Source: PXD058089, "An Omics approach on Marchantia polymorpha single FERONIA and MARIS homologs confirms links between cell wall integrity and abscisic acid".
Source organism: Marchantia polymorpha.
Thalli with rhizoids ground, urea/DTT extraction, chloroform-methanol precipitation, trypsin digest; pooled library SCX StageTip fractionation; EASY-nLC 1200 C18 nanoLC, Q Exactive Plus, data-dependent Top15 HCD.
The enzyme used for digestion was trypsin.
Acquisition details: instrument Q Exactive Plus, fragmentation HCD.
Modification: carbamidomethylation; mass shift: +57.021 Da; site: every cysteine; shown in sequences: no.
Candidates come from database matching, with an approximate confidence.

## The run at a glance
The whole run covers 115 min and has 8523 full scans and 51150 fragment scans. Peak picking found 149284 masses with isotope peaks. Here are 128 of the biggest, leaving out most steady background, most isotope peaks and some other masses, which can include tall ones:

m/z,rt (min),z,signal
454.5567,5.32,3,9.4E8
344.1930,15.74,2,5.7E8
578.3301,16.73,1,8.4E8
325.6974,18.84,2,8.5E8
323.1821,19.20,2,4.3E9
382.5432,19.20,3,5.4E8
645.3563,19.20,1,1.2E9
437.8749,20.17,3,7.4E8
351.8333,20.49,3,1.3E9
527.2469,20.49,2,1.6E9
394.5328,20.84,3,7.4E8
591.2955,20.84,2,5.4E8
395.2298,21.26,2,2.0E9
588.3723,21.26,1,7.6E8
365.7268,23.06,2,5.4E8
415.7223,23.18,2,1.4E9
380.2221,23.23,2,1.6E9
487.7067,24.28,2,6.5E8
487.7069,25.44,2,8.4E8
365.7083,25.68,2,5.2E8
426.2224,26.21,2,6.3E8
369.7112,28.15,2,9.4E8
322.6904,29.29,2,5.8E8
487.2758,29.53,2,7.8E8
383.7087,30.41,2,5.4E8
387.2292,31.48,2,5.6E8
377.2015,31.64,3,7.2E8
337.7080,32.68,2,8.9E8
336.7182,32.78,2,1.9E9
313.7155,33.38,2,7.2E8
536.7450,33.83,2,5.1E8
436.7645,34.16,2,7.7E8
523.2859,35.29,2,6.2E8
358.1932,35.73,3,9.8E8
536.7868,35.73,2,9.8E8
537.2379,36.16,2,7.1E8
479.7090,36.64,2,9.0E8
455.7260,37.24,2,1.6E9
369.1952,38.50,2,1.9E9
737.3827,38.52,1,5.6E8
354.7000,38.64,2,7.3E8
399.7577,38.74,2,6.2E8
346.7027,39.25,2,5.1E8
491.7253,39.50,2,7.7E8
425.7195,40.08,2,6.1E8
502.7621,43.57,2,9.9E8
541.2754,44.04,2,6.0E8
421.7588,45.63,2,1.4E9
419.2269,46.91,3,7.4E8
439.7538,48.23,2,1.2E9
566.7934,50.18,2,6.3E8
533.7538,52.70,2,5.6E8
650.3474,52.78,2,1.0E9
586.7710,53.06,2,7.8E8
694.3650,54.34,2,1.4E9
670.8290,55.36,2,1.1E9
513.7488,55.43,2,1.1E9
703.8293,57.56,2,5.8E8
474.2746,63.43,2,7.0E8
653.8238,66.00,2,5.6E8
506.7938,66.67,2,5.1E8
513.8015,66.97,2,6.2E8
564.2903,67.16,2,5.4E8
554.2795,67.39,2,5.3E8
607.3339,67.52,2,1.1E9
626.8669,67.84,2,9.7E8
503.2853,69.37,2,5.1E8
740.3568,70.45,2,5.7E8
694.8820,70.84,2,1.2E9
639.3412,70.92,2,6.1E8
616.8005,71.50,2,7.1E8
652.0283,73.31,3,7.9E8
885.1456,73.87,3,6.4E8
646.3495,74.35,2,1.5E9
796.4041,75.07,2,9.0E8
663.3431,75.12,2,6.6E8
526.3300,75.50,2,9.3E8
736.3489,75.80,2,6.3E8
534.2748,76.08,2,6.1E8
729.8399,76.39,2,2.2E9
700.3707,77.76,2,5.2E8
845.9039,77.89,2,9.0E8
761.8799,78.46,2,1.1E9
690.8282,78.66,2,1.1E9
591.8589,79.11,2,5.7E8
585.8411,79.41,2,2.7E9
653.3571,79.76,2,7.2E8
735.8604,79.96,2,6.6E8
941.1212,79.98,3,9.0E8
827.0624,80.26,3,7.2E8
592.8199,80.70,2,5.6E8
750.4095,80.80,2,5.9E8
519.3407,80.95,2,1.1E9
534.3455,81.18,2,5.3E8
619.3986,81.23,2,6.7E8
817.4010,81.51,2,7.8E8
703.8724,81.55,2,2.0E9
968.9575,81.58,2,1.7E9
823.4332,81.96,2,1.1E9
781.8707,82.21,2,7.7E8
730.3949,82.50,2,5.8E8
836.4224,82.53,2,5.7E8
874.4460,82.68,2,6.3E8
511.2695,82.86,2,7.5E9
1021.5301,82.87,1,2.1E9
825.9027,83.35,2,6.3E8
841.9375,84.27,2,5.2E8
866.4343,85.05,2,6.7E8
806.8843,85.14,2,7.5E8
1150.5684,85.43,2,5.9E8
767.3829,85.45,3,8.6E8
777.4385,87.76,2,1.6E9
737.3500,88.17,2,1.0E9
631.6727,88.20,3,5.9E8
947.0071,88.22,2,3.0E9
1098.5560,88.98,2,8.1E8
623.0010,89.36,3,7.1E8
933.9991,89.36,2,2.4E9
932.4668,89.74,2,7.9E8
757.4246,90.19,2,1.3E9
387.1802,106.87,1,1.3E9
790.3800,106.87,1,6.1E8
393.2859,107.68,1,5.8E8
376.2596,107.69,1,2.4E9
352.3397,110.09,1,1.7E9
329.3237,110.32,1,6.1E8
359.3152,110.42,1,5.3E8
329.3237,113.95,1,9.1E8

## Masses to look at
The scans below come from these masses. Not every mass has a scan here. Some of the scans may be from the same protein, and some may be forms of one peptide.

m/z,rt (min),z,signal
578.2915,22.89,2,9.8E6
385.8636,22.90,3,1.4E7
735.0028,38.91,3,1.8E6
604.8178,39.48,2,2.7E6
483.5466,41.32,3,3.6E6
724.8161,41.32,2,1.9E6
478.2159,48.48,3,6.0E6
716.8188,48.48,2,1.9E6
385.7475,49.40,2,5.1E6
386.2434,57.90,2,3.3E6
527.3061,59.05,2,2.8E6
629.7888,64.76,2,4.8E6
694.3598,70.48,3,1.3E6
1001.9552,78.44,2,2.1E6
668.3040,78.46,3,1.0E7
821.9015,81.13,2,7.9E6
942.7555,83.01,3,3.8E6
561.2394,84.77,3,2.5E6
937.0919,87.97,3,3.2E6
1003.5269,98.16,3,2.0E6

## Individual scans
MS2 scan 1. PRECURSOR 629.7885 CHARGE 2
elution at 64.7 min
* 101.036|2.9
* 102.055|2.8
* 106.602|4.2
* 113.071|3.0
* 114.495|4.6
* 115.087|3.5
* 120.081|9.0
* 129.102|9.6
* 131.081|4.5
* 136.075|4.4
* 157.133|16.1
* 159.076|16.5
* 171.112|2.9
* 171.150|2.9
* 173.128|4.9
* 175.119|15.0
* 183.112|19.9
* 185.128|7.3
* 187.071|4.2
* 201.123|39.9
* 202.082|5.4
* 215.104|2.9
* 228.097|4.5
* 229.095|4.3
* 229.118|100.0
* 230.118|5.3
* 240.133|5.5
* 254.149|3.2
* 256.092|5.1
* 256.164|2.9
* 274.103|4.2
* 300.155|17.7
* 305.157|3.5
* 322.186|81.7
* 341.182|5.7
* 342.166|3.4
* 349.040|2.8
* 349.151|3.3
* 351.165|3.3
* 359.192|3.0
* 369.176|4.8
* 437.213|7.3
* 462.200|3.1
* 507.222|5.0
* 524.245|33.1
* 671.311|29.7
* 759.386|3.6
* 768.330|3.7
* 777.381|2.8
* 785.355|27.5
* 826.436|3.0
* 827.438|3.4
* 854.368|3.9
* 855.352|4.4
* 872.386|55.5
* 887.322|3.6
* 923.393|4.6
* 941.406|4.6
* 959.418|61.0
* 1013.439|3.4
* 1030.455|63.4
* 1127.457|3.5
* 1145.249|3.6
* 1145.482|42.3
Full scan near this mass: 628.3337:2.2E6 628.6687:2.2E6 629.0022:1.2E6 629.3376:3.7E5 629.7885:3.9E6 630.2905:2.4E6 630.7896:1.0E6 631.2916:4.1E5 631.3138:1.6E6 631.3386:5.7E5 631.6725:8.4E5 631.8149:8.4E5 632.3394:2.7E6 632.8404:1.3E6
Possible sequences: {"LDASSNFSDFR": 0.99}
Protein: Uncharacterized protein (AXG93_1200s1160, A0A176WK65)
Labelled peaks: 229.118 b(2)+, 322.186 y(2)+, 1030.455 y(9)+, 959.418 y(8)+, 872.386 y(7)+, 1145.482 y(10)+, 201.123 a(2)+, 524.245 y(4)+, 671.311 y(5)+, 785.355 y(6)+, 300.155 b(3)+, 159.076 int(AS), 175.119 y(1)+, 120.081 F immonium, 437.213 y(3)+, 202.082 int(SN), 256.092 int(DAS-H2O), 507.222 y(4)-NH3+, 369.176 b(4)-H2O+, 941.406 y(8)-H2O+, 131.081 int(AS-CO), 274.103 int(DAS), 187.071 int(DA), 854.368 y(7)-H2O+, 768.330 y(6)-NH3+, 305.157 y(2)-NH3+, 349.151 int(SNF)

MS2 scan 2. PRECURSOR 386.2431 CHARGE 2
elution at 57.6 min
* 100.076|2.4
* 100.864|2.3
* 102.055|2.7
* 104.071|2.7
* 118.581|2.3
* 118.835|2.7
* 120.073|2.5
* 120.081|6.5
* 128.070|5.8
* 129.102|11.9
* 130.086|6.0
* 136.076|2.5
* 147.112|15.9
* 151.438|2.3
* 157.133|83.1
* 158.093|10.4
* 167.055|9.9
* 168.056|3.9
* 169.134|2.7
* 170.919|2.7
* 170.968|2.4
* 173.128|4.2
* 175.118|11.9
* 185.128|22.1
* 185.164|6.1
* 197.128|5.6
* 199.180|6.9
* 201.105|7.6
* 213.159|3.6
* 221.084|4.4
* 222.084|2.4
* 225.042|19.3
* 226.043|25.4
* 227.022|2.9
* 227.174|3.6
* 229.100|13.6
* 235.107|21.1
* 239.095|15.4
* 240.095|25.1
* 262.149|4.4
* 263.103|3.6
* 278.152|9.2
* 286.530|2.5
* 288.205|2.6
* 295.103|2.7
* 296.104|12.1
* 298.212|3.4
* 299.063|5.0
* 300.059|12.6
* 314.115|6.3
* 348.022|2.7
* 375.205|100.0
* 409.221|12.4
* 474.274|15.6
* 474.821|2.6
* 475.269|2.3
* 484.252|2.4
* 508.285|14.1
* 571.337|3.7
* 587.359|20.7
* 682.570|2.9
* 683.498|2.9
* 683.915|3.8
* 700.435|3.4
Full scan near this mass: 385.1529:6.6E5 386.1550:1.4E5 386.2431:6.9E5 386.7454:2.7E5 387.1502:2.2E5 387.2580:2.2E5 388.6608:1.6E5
Possible sequences: {"ALLVPMK": 0.99}
Protein: Glycosyltransferase (AXG93_3042s1000, A0A176VSQ1)
Labelled peaks: 375.205 y(3)+, 157.133 a(2)+, 185.128 b(2)+, 587.359 y(5)+, 147.112 y(1)+, 474.274 y(4)+, 229.100 int(PM), 129.102 y(1)-H2O+, 278.152 y(2)+, 201.105 int(PM-CO), 199.180 int(LL-CO), 185.164 int(LV-CO), 130.086 y(1)-NH3+, 197.128 int(VP), 213.159 int(LV), 227.174 int(LL), 700.435 y(6)+, 298.212 b(3)+, 169.134 int(VP-CO)

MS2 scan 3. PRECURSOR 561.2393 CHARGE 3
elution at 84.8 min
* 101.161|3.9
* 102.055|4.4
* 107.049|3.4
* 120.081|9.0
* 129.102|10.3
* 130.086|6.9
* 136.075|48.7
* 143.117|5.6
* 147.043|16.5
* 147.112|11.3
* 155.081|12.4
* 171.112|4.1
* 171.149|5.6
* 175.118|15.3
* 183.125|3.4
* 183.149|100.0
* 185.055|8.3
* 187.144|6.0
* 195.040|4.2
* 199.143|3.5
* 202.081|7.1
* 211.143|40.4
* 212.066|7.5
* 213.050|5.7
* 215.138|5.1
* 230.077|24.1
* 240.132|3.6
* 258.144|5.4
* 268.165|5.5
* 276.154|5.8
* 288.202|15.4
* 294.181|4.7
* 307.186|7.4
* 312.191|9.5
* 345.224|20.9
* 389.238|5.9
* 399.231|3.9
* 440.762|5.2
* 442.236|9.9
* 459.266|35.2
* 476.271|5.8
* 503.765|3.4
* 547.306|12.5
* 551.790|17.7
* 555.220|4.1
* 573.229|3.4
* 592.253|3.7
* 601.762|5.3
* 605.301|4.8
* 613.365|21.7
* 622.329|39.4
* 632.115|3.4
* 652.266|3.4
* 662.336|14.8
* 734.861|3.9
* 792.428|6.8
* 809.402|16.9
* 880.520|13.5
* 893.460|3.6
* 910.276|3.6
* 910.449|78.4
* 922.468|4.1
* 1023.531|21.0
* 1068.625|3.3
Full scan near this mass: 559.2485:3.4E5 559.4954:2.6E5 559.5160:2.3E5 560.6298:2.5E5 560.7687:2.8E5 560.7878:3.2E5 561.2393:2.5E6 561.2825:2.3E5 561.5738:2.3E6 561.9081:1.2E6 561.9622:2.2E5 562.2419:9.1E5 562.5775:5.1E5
Possible sequences: not identified

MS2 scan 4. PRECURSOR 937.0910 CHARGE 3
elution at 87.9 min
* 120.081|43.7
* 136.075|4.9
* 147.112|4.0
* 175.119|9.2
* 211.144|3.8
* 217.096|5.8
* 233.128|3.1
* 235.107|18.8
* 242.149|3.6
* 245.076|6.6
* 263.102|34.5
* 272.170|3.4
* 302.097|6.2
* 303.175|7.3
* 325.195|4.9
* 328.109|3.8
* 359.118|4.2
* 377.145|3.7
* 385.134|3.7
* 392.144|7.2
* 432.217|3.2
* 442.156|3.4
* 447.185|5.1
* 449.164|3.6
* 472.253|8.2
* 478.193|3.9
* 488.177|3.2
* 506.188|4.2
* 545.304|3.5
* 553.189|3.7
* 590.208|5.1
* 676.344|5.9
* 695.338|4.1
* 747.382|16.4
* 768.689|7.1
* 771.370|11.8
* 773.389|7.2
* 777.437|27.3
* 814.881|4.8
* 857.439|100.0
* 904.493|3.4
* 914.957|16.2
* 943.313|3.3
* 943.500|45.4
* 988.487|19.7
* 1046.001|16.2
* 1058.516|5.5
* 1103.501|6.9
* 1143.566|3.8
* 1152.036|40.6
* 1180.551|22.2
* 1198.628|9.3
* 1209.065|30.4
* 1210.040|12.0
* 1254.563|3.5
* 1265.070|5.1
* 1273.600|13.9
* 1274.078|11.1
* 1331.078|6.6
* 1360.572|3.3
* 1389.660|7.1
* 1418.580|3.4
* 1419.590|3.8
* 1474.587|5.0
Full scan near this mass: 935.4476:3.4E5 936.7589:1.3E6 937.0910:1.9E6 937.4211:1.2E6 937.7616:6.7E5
Possible sequences: {"FDEGGPDDFDPARPYADPVAMLEQR selected as M+1": 0.99}
Protein: Uncharacterized protein (AXG93_4101s1140, A0A176VC38)
Labelled peaks: 857.439 y(15)++, 943.500 y(8)+, 120.081 F immonium, 1152.036 y(20)++, 263.102 b(2)+, 1209.065 y(22)++, 1180.551 y(21)++, 988.487 y(17)++, 235.107 a(2)+, 747.382 y(6)+, 1046.001 y(18)++, 914.957 y(16)++, 1273.600 y(23)++, 175.119 y(1)+, 472.253 y(8)++, 303.175 y(2)+, 773.389 y(13)++, 392.144 b(3)+, 1389.660 y(12)+, 1103.501 y(19)++, 245.076 int(DE), 1331.078 y(24)++, 302.097 int(DEG), 676.344 y(5)+, 1058.516 y(9)+, 1265.070 y(23)-NH3++, 447.185 int(PYAD), 590.208 int(PDDFD), 136.075 Y immonium, 325.195 int(PAR), 506.188 b(5)+, 359.118 int(DEGG), 695.338 y(12)++, 478.193 a(5)+, 1419.590 b(13)+, 385.134 int(GPDD), 449.164 b(4)+, 545.304 y(4)+, 432.217 y(3)+, 488.177 b(5)-H2O+

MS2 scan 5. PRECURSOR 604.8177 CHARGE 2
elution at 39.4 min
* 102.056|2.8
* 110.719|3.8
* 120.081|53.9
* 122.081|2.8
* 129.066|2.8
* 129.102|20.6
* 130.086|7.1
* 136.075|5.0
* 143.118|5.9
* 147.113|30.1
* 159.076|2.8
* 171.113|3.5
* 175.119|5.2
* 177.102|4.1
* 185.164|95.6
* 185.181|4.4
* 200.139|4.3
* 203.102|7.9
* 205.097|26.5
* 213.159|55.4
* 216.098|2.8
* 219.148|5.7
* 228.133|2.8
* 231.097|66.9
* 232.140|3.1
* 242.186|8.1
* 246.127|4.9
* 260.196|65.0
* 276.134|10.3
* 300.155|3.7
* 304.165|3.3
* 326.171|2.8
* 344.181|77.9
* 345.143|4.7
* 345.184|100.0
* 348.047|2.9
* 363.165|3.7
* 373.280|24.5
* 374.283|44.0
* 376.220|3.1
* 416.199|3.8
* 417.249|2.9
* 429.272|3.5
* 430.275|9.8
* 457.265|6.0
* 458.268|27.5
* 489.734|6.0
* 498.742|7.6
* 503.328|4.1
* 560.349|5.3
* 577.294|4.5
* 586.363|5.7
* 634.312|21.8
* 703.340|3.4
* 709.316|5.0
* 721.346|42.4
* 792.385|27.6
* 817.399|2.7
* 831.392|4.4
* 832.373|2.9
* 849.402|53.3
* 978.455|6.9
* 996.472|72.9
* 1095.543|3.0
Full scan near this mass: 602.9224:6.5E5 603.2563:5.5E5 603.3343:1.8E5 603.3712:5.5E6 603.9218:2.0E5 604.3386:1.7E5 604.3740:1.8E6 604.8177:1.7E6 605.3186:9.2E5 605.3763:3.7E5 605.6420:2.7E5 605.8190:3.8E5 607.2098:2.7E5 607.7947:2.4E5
Possible sequences: {"LVFGASGSNGTAK": 0.99}
Protein: Uncharacterized protein (AXG93_1193s1030, A0A176WKX2)
Labelled peaks: 185.164 a(2)+, 996.472 y(11)+, 213.159 b(2)+, 120.081 F immonium, 849.402 y(10)+, 721.346 y(8)+, 147.113 y(1)+, 792.385 y(9)+, 205.097 int(FG), 634.312 y(7)+, 129.102 y(1)-H2O+, 276.134 int(FGA), 498.742 y(11)++, 130.086 y(1)-NH3+, 978.455 y(11)-H2O+, 489.734 y(11)-H2O++, 577.294 y(6)+, 831.392 y(10)-H2O+, 200.139 y(2)-H2O+, 177.102 int(FG-CO), 416.199 y(10)-H2O++, 363.165 int(FGAS), 703.340 y(8)-H2O+, 304.165 int(VFG), 376.220 y(4)+, 1095.543 y(12)+, 417.249 b(4)+, 832.373 y(10)-NH3+, 216.098 int(GAS), 129.066 int(GA), 159.076 int(AS)

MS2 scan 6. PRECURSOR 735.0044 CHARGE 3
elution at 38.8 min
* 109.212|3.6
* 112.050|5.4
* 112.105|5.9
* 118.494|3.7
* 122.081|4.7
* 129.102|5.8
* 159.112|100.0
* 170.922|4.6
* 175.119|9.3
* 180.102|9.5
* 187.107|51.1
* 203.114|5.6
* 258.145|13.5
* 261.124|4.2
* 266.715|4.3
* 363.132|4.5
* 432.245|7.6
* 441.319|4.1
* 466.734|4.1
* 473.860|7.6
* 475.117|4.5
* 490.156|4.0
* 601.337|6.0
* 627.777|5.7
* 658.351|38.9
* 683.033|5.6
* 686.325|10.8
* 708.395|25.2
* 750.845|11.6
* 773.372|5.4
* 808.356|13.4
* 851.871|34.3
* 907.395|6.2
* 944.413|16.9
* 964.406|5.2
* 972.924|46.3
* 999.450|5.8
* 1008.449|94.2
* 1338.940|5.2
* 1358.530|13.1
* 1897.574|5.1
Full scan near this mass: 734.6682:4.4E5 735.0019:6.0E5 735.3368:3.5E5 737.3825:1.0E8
Possible sequences: {"SVAGGQSDESREPEDGPSLER selected as M+1": 0.99}
Protein: Zinc finger PHD-type domain-containing protein (AXG93_154s2150, A0A176VIH2)
Labelled peaks: 159.112 a(2)+, 1008.449 y(19)++, 187.107 b(2)+, 972.924 y(18)++, 658.351 y(6)+, 851.871 y(15)++, 944.413 y(17)++, 258.145 b(3)+, 808.356 y(14)++, 750.845 y(13)++, 686.325 y(12)++, 175.119 y(1)+, 907.395 y(16)-NH3++, 601.337 y(5)+, 999.450 y(19)-H2O++, 773.372 y(7)+, 964.406 y(18)-NH3++

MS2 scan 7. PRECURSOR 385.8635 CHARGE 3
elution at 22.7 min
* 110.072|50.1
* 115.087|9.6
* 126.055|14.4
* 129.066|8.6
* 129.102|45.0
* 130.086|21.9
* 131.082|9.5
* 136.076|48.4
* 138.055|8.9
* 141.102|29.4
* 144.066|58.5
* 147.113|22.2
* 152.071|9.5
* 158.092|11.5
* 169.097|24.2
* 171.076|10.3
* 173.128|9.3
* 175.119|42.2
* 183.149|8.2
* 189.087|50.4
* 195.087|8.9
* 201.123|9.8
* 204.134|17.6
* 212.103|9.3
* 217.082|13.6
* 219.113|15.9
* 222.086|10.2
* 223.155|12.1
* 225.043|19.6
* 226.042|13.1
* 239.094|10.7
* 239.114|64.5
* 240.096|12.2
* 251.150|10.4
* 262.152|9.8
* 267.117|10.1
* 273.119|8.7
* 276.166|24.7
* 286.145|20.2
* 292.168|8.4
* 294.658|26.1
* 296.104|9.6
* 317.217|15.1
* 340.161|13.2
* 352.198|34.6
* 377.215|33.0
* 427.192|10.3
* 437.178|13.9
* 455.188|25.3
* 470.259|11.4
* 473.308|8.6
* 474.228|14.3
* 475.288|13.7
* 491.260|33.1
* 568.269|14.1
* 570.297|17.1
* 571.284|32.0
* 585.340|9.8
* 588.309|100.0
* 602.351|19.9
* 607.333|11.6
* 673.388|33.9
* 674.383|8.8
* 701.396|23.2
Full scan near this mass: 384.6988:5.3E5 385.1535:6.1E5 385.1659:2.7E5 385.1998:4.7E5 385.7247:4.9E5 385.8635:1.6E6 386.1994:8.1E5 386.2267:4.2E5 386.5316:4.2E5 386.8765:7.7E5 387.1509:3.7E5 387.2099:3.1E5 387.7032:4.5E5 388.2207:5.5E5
Possible sequences: {"DTTHIPNTTR": 0.99}
Protein: Glycosyltransferase (AXG93_3042s1000, A0A176VSQ1)
Labelled peaks: 588.309 y(5)+, 239.114 int(TH), 189.087 a(2)+, 110.072 H immonium, 175.119 y(1)+, 352.198 int(THI), 491.260 y(4)+, 377.215 y(3)+, 571.284 y(5)-NH3+, 294.658 y(5)++, 455.188 b(4)+, 276.166 y(2)+, 701.396 y(6)+, 286.145 y(5)-NH3++, 570.297 y(5)-H2O+, 474.228 y(4)-NH3+, 568.269 b(5)+, 437.178 b(4)-H2O+, 217.082 b(2)+, 340.161 int(TTH), 223.155 int(HI-CO), 158.092 y(1)-NH3+, 470.259 y(8)++, 251.150 int(HI), 427.192 a(4)+, 212.103 int(PN)

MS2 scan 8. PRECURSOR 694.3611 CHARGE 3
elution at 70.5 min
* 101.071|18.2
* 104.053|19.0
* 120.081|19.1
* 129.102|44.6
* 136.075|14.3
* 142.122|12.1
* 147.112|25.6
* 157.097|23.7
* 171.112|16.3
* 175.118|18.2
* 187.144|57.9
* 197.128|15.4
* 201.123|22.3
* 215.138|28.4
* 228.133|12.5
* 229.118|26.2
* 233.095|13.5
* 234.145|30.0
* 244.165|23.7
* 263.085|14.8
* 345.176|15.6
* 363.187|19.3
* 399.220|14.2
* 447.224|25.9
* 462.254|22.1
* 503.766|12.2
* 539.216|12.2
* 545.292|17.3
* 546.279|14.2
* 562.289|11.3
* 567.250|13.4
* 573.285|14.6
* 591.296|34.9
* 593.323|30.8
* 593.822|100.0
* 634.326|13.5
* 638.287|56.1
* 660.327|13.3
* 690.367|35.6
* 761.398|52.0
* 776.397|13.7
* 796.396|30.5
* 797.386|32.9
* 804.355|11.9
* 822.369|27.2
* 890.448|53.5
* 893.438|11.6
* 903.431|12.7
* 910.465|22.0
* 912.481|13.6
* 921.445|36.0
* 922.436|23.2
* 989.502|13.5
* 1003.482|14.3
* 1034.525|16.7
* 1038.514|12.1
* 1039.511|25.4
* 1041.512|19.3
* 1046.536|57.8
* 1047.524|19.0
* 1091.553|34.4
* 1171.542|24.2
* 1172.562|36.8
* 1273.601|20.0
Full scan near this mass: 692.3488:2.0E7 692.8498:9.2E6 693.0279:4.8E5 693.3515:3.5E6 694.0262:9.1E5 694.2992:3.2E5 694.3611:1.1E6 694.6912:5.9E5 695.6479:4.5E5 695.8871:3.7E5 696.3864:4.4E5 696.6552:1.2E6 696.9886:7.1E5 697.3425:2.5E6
Possible sequences: {"VSDQHAPSVIGVEAVEVESK selected as M+1": 0.99}
Protein: Zinc finger PHD-type domain-containing protein (AXG93_154s2150, A0A176VIH2)
Labelled peaks: 1046.536 y(10)+, 638.287 b(6)+, 890.448 y(8)+, 761.398 y(7)+, 129.102 y(1)-H2O+, 921.445 b(9)+, 690.367 y(6)+, 591.296 y(5)+, 1091.553 b(11)+, 234.145 y(2)+, 822.369 b(8)+, 147.112 y(1)+, 462.254 y(4)+, 363.187 y(3)+, 101.071 Q immonium, 1034.525 b(10)+, 345.176 y(3)-H2O+, 573.285 y(5)-H2O+, 546.279 b(11)++, 399.220 int(IGVE), 989.502 y(9)+, 567.250 b(5)+, 660.327 b(13)++, 903.431 b(9)-H2O+, 804.355 b(8)-H2O+

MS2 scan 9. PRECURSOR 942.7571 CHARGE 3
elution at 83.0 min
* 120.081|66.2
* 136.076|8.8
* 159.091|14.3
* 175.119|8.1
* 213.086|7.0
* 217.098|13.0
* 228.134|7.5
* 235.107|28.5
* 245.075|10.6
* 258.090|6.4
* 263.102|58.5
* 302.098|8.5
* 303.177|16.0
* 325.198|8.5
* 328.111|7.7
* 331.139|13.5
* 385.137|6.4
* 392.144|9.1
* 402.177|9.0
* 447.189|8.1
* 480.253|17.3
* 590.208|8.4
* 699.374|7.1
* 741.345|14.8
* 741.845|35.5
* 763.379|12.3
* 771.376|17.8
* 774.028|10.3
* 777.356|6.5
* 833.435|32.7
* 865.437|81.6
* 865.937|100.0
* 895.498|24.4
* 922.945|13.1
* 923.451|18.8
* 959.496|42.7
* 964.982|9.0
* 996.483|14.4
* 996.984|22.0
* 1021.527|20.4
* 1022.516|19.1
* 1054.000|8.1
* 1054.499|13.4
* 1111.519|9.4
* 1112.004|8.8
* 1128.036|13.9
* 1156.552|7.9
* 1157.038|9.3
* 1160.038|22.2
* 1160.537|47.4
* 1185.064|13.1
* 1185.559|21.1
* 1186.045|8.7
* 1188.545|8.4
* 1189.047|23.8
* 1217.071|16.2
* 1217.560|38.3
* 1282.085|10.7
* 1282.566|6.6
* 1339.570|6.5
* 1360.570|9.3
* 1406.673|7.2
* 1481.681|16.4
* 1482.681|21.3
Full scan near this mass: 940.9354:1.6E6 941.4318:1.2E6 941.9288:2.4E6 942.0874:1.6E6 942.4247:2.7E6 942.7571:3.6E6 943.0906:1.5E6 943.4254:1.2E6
Possible sequences: {"FDEGGPDDFDPARPYADPVAM(ox)LEQR selected as M+2": 0.99}
Protein: Uncharacterized protein (AXG93_4101s1140, A0A176VC38)
Labelled peaks: 865.937 y(15)++ M+1, 865.437 y(15)++, 120.081 F immonium, 263.102 b(2)+, 1160.537 y(20)++ M+1, 959.496 y(8)+, 833.435 y(15)-CH4SO++, 235.107 a(2)+, 895.498 y(8)-CH4SO+, 1189.047 y(21)++ M+1, 1160.038 y(20)++, 996.984 y(17)++ M+1, 1185.559 y(22)-CH4SO++ M+1, 923.451 y(16)++ M+1, 480.253 y(8)++, 1217.071 y(22)++, 303.177 y(2)+, 996.483 y(17)++, 1128.036 y(20)-CH4SO++, 1054.499 y(18)++ M+1, 922.945 y(16)++, 1185.064 y(22)-CH4SO++, 763.379 y(6)+, 1111.519 y(19)++, 392.144 b(3)+, 136.076 Y immonium, 325.198 int(PAR), 302.098 int(DEG), 590.208 int(PDDFD), 1188.545 y(21)++, 1054.000 y(18)++, 175.119 y(1)+, 447.189 int(PYAD), 1156.552 y(21)-CH4SO++, 328.111 int(PDD), 699.374 y(6)-CH4SO+, 385.137 int(GPDD)

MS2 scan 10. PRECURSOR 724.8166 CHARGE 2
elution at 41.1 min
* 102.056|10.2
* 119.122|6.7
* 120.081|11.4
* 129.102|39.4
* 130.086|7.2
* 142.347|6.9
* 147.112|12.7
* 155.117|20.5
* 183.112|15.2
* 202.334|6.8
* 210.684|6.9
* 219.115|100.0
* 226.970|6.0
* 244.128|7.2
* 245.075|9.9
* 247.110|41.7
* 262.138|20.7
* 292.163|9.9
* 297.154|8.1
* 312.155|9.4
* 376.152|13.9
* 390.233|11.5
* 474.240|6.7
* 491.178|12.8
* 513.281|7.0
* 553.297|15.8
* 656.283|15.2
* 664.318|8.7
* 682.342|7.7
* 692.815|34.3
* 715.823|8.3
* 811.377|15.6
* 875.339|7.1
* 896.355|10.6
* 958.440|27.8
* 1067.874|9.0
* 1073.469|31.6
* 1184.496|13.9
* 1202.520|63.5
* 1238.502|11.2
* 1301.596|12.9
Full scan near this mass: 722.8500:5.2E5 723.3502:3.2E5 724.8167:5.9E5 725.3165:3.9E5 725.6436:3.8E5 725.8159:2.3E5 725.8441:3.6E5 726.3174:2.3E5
Possible sequences: {"M(ox)VEDFEEYKDK": 0.99}
Protein: Glycosyltransferase (AXG93_3042s1000, A0A176VSQ1)
Labelled peaks: 219.115 a(2)+, 1202.520 y(9)+, 247.110 b(2)+, 129.102 y(1)-H2O+, 692.815 prec-CH4SO++, 1073.469 y(8)+, 958.440 y(7)+, 262.138 y(2)+, 553.297 y(4)+, 811.377 y(6)+, 183.112 b(2)-CH4SO+, 376.152 b(3)+, 1184.496 y(9)-H2O+, 1301.596 y(10)+, 491.178 b(4)+, 147.112 y(1)+, 390.233 y(3)+, 120.081 F immonium, 102.056 E immonium, 245.075 int(ED), 292.163 int(YK), 312.155 b(3)-CH4SO+, 664.318 y(5)-H2O+, 682.342 y(5)+, 130.086 y(1)-NH3+, 244.128 y(2)-H2O+

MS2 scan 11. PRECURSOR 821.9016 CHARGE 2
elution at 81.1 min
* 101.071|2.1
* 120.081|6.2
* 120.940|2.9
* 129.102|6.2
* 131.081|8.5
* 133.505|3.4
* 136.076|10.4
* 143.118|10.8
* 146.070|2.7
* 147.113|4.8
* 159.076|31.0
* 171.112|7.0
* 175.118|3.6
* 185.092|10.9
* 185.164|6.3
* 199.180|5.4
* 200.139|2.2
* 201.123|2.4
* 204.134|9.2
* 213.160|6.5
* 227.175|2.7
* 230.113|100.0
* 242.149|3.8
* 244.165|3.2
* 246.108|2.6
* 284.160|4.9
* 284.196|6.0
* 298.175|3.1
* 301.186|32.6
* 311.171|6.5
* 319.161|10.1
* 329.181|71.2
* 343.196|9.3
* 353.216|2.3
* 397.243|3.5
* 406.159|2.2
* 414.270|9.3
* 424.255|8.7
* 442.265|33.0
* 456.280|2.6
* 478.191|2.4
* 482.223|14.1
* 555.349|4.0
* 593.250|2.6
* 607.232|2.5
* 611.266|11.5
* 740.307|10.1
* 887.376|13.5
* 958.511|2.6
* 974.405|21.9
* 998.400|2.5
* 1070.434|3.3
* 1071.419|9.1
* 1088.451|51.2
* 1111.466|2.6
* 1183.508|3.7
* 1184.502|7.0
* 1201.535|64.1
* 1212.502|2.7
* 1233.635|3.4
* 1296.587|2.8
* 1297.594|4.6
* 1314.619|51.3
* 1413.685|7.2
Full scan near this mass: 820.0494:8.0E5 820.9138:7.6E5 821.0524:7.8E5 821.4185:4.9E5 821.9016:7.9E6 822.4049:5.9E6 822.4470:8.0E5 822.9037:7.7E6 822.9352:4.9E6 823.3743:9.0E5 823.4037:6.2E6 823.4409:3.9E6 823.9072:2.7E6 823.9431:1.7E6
Possible sequences: {"SAAVIINSFEEYDGK": 0.99}
Protein: Glycosyltransferase (AXG93_3042s1000, A0A176VSQ1)
Labelled peaks: 230.113 b(3)+, 329.181 b(4)+, 1201.535 y(10)+, 1314.619 y(11)+, 1088.451 y(9)+, 442.265 b(5)+, 301.186 a(4)+, 159.076 b(2)+, 974.405 y(8)+, 482.223 y(4)+, 887.376 y(7)+, 611.266 y(5)+, 143.118 int(AV-CO), 136.076 Y immonium, 740.307 y(6)+, 319.161 y(3)+, 414.270 a(5)+, 204.134 y(2)+, 1071.419 y(9)-NH3+, 424.255 b(5)-H2O+, 131.081 a(2)+, 1413.685 y(12)+, 1184.502 y(10)-NH3+, 171.112 int(AV), 311.171 b(4)-H2O+, 213.160 int(VI), 185.164 int(VI-CO), 129.102 y(1)-H2O+, 120.081 F immonium, 284.196 int(AVI), 199.180 int(II-CO), 147.113 y(1)+, 1297.594 y(11)-NH3+, 555.349 b(6)+, 242.149 int(AAV), 1070.434 y(9)-H2O+, 227.175 int(II), 593.250 y(5)-H2O+, 478.191 int(NSFE), 406.159 int(FEE)

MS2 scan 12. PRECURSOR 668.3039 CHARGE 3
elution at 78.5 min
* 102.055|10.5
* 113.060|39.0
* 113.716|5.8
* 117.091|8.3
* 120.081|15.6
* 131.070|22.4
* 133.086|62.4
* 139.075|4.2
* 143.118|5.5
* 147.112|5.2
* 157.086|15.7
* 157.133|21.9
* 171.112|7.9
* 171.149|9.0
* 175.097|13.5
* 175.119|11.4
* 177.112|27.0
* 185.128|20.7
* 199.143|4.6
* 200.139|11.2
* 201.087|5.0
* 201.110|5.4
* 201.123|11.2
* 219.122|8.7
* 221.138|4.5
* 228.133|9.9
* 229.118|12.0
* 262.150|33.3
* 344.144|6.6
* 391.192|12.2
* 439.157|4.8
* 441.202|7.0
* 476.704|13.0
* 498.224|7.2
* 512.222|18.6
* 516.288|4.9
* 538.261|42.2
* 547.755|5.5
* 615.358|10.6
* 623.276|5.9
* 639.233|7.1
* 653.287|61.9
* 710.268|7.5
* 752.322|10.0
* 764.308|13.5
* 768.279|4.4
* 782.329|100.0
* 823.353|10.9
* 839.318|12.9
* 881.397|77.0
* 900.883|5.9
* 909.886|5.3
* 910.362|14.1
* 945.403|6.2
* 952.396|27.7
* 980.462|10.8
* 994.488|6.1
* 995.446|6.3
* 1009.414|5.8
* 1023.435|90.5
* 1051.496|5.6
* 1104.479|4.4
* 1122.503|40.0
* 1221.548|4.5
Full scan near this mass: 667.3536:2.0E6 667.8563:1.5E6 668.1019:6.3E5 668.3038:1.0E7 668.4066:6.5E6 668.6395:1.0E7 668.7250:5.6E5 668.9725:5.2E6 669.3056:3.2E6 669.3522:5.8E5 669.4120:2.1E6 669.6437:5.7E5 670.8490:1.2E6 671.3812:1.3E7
Possible sequences: {"LAEGDHEAEAVVEDFESR": 0.99}
Protein: Glycosyltransferase (AXG93_3042s1000, A0A176VSQ1)
Labelled peaks: 782.329 y(6)+, 1023.435 b(10)+, 881.397 y(7)+, 653.287 y(5)+, 538.261 y(4)+, 1122.503 b(11)+, 262.150 y(2)+, 952.396 b(9)+, 157.133 a(2)+, 185.128 b(2)+, 512.222 b(10)++, 120.081 F immonium, 476.704 b(9)++, 391.192 y(3)+, 229.118 int(VE), 175.119 y(1)+, 201.123 int(VE-CO), 823.353 b(8)+, 980.462 y(8)+, 102.055 E immonium, 752.322 b(7)+, 171.149 int(VV-CO), 171.112 int(AV), 441.202 y(7)++, 344.144 int(VED), 995.446 a(10)+, 945.403 y(17)++, 623.276 b(6)+, 900.883 y(16)-H2O++, 1051.496 y(9)+, 143.118 int(AV-CO), 909.886 y(16)++, 201.087 int(AE), 439.157 int(EGDH), 199.143 int(VV)

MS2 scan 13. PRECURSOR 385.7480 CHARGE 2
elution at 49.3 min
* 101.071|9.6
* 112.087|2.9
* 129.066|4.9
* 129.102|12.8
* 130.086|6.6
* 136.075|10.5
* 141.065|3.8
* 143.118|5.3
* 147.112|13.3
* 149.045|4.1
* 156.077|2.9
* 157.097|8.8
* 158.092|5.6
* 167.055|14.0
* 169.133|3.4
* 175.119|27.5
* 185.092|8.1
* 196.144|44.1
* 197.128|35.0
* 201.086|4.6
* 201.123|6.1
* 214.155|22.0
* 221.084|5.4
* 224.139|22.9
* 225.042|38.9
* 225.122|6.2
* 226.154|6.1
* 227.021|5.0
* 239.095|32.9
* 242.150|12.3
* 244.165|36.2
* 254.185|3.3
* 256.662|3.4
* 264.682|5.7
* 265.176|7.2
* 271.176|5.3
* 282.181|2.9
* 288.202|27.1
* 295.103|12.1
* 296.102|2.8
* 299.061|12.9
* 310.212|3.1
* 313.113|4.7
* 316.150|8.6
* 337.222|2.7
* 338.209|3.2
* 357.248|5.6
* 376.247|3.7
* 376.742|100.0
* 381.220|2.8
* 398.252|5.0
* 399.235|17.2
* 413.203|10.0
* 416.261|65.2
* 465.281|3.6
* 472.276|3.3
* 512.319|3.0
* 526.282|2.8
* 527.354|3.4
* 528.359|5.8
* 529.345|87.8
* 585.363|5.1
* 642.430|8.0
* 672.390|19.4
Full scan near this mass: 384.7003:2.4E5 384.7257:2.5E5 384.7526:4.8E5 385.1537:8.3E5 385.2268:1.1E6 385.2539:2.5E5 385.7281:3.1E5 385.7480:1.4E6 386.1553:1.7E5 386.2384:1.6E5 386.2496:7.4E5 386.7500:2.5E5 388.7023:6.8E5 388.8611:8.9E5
Possible sequences: {"QLLAGIR": 0.99}
Protein: Zinc finger PHD-type domain-containing protein (AXG93_154s2150, A0A176VIH2)
Labelled peaks: 376.742 prec-H2O++, 529.345 y(5)+, 416.261 y(4)+, 175.119 y(1)+, 288.202 y(2)+, 224.139 b(2)-H2O+, 214.155 a(2)+, 399.235 y(4)-NH3+, 242.150 b(2)+, 101.071 a(1)+, 642.430 y(6)+, 265.176 y(5)++, 225.122 b(2)-NH3+, 158.092 y(1)-NH3+, 271.176 y(2)-NH3+, 398.252 y(4)-H2O+, 129.066 int(AG), 465.281 b(5)-H2O+, 256.662 y(5)-NH3++, 338.209 b(3)-NH3+, 512.319 y(5)-NH3+, 112.087 R-NH3 immonium, 337.222 b(3)-H2O+

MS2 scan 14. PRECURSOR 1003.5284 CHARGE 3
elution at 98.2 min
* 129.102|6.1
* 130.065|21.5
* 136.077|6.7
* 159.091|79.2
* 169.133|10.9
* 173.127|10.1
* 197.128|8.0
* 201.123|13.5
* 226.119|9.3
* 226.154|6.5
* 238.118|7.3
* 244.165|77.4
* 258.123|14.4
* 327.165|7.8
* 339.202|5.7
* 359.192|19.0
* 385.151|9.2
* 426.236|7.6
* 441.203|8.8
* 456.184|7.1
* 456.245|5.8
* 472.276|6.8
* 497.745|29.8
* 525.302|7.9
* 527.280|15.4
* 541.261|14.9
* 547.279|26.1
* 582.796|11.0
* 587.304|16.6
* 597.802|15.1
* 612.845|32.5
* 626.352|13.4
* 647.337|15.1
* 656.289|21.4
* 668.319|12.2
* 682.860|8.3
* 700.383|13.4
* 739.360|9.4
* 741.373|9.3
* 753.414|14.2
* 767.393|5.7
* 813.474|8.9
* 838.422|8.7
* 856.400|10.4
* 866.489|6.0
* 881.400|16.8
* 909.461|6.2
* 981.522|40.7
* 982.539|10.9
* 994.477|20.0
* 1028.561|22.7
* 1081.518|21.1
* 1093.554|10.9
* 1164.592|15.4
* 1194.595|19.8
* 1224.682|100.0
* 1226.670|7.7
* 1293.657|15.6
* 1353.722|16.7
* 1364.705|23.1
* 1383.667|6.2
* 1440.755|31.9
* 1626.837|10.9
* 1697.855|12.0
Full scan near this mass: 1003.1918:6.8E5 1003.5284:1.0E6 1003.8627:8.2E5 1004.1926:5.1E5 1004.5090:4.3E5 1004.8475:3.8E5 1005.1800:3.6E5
Possible sequences: unassigned

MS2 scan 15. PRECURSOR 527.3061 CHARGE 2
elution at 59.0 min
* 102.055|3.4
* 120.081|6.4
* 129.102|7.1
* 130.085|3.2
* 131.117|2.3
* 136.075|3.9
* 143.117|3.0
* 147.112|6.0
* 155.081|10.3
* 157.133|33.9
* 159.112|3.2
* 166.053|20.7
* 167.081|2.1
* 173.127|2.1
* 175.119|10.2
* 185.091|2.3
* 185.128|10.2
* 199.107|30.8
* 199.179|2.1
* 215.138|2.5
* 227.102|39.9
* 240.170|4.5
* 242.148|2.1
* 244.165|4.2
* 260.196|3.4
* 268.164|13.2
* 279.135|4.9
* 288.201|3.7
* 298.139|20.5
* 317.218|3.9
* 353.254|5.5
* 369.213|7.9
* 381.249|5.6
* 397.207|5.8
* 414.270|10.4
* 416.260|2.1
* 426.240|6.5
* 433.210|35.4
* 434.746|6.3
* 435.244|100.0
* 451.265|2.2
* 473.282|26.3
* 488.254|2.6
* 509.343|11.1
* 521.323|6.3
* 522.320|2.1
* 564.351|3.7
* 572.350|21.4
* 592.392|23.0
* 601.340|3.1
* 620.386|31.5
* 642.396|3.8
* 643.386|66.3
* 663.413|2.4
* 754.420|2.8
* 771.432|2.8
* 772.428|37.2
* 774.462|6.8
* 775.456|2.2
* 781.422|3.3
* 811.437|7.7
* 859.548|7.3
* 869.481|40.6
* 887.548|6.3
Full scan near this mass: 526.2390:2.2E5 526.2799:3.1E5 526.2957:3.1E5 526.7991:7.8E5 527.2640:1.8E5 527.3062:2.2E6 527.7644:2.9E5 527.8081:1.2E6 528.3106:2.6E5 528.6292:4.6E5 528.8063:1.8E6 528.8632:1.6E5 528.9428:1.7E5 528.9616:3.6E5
Possible sequences: {"ALPEAVGQLR": 0.99}
Protein: Uncharacterized protein (AXG93_1200s1160, A0A176WK65)
Labelled peaks: 435.244 y(8)++, 643.386 y(6)+, 869.481 y(8)+, 227.102 int(PE), 772.428 y(7)+, 157.133 a(2)+, 199.107 int(PE-CO), 473.282 y(4)+, 572.350 y(5)+, 298.139 int(PEA), 175.119 y(1)+, 185.128 b(2)+, 426.240 y(8)-H2O++, 397.207 int(PEAV), 288.201 y(2)+, 102.055 E immonium, 754.420 y(7)-H2O+, 416.260 y(3)+, 242.148 int(QL)

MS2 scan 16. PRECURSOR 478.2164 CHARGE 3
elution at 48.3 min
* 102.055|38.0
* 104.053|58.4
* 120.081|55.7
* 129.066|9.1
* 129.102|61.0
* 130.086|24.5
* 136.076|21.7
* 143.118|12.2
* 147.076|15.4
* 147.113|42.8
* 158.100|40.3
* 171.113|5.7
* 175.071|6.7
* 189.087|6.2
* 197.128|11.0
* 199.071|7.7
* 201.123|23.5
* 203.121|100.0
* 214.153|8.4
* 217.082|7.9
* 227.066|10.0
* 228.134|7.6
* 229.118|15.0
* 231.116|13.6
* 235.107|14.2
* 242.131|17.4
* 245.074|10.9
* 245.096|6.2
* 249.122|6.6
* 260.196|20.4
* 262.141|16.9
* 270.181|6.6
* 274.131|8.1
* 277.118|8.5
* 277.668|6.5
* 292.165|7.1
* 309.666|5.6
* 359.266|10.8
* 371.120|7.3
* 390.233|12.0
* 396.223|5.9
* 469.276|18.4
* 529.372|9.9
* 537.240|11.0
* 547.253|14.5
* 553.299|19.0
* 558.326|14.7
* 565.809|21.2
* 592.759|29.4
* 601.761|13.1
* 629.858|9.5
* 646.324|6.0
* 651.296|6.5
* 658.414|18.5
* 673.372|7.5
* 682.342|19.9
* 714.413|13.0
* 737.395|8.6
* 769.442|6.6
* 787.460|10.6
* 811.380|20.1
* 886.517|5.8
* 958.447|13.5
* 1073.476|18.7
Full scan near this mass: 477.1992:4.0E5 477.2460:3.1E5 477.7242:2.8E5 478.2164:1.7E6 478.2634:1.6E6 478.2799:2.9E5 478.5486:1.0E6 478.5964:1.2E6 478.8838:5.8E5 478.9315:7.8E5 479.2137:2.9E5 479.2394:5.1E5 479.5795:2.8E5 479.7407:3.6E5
Relative to scan 10, the neutral mass is about 15.99 Da lighter. Recurring here: scan 10's y(1)+, y(2)+, y(3)+, y(4)+, y(5)+, y(6)+, y(7)+ and y(8)+. Moved by the same mass: scan 10's b(2)+ to 231.116.
Possible sequences: {"MVEDFEEYKDK": 0.99}
Protein: Glycosyltransferase (AXG93_3042s1000, A0A176VSQ1)
Labelled peaks: 203.121 a(2)+, 129.102 y(1)-H2O+, 104.053 M immonium, 120.081 F immonium, 147.113 y(1)+, 102.055 E immonium, 592.759 y(9)-H2O++, 130.086 y(1)-NH3+, 201.123 int(VE-CO), 136.076 Y immonium, 811.380 y(6)+, 682.342 y(5)+, 553.299 y(4)+, 1073.476 y(8)+, 262.141 y(2)+, 229.118 int(VE), 231.116 b(2)+, 958.447 y(7)+, 601.761 y(9)++, 390.233 y(3)+, 537.240 y(8)++, 245.074 int(ED), 227.066 int(ED-H2O), 277.118 int(FE), 217.082 int(ED-CO), 292.165 int(YK), 249.122 int(FE-CO), 651.296 y(10)++
Further peaks fit a co-eluting peptide: SSKPM(ox)VEEGLVIK/3 at m/z 478.26, with 175.071 b(2)+, 260.196 y(2)+, 359.266 y(3)+, 529.372 y(5)+, 547.253 b(5)+, 646.324 b(6)+, 658.414 y(6)+, 886.517 y(8)+

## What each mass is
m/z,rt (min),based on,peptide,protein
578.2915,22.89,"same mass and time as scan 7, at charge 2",DTTHIPNTTR,Glycosyltransferase (A0A176VSQ1)
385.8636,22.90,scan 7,DTTHIPNTTR,Glycosyltransferase (A0A176VSQ1)
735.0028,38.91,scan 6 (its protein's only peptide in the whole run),SVAGGQSDESREPEDGPSLER selected as M+1,Zinc finger PHD-type domain-containing protein (A0A176VIH2) (rests on one peptide)
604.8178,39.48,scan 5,LVFGASGSNGTAK,Uncharacterized protein (A0A176WKX2)
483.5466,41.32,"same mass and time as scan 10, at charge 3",M(ox)VEDFEEYKDK,Glycosyltransferase (A0A176VSQ1)
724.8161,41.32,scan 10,M(ox)VEDFEEYKDK,Glycosyltransferase (A0A176VSQ1)
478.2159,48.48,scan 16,MVEDFEEYKDK,Glycosyltransferase (A0A176VSQ1)
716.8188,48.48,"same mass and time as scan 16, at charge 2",MVEDFEEYKDK,Glycosyltransferase (A0A176VSQ1)
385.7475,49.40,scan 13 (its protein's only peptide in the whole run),QLLAGIR,Zinc finger PHD-type domain-containing protein (A0A176VIH2) (rests on one peptide)
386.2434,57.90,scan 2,ALLVPMK,Glycosyltransferase (A0A176VSQ1)
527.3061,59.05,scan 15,ALPEAVGQLR,Uncharacterized protein (A0A176WK65)
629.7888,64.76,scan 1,LDASSNFSDFR,Uncharacterized protein (A0A176WK65)
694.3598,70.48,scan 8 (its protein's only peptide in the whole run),VSDQHAPSVIGVEAVEVESK selected as M+1,Zinc finger PHD-type domain-containing protein (A0A176VIH2) (rests on one peptide)
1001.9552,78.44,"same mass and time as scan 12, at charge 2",LAEGDHEAEAVVEDFESR,Glycosyltransferase (A0A176VSQ1)
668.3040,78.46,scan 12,LAEGDHEAEAVVEDFESR,Glycosyltransferase (A0A176VSQ1)
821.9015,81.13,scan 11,SAAVIINSFEEYDGK,Glycosyltransferase (A0A176VSQ1)
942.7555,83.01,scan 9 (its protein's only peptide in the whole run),FDEGGPDDFDPARPYADPVAM(ox)LEQR selected as M+2,Uncharacterized protein (A0A176VC38) (rests on one peptide)
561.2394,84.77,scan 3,unlabelled,-
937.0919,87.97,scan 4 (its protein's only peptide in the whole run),FDEGGPDDFDPARPYADPVAMLEQR selected as M+1,Uncharacterized protein (A0A176VC38) (rests on one peptide)
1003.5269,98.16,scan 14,unlabelled,-

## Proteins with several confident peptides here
- Scans 1 and 15: 2 peptides of Uncharacterized protein (AXG93_1200s1160, A0A176WK65). These scans cover residues 246-255 and 306-316 of its 438 residues.
- Scans 2, 7, 10, 11, 12 and 16: 5 peptides of Glycosyltransferase (AXG93_3042s1000, A0A176VSQ1). These scans cover residues 10-16, 72-81, 86-96, 199-213 and 330-347 of its 491 residues.
- Scans 6, 8 and 13: 3 peptides of Zinc finger PHD-type domain-containing protein (AXG93_154s2150, A0A176VIH2). These scans cover residues 1007-1026, 1327-1347 and 1875-1881 of its 2021 residues.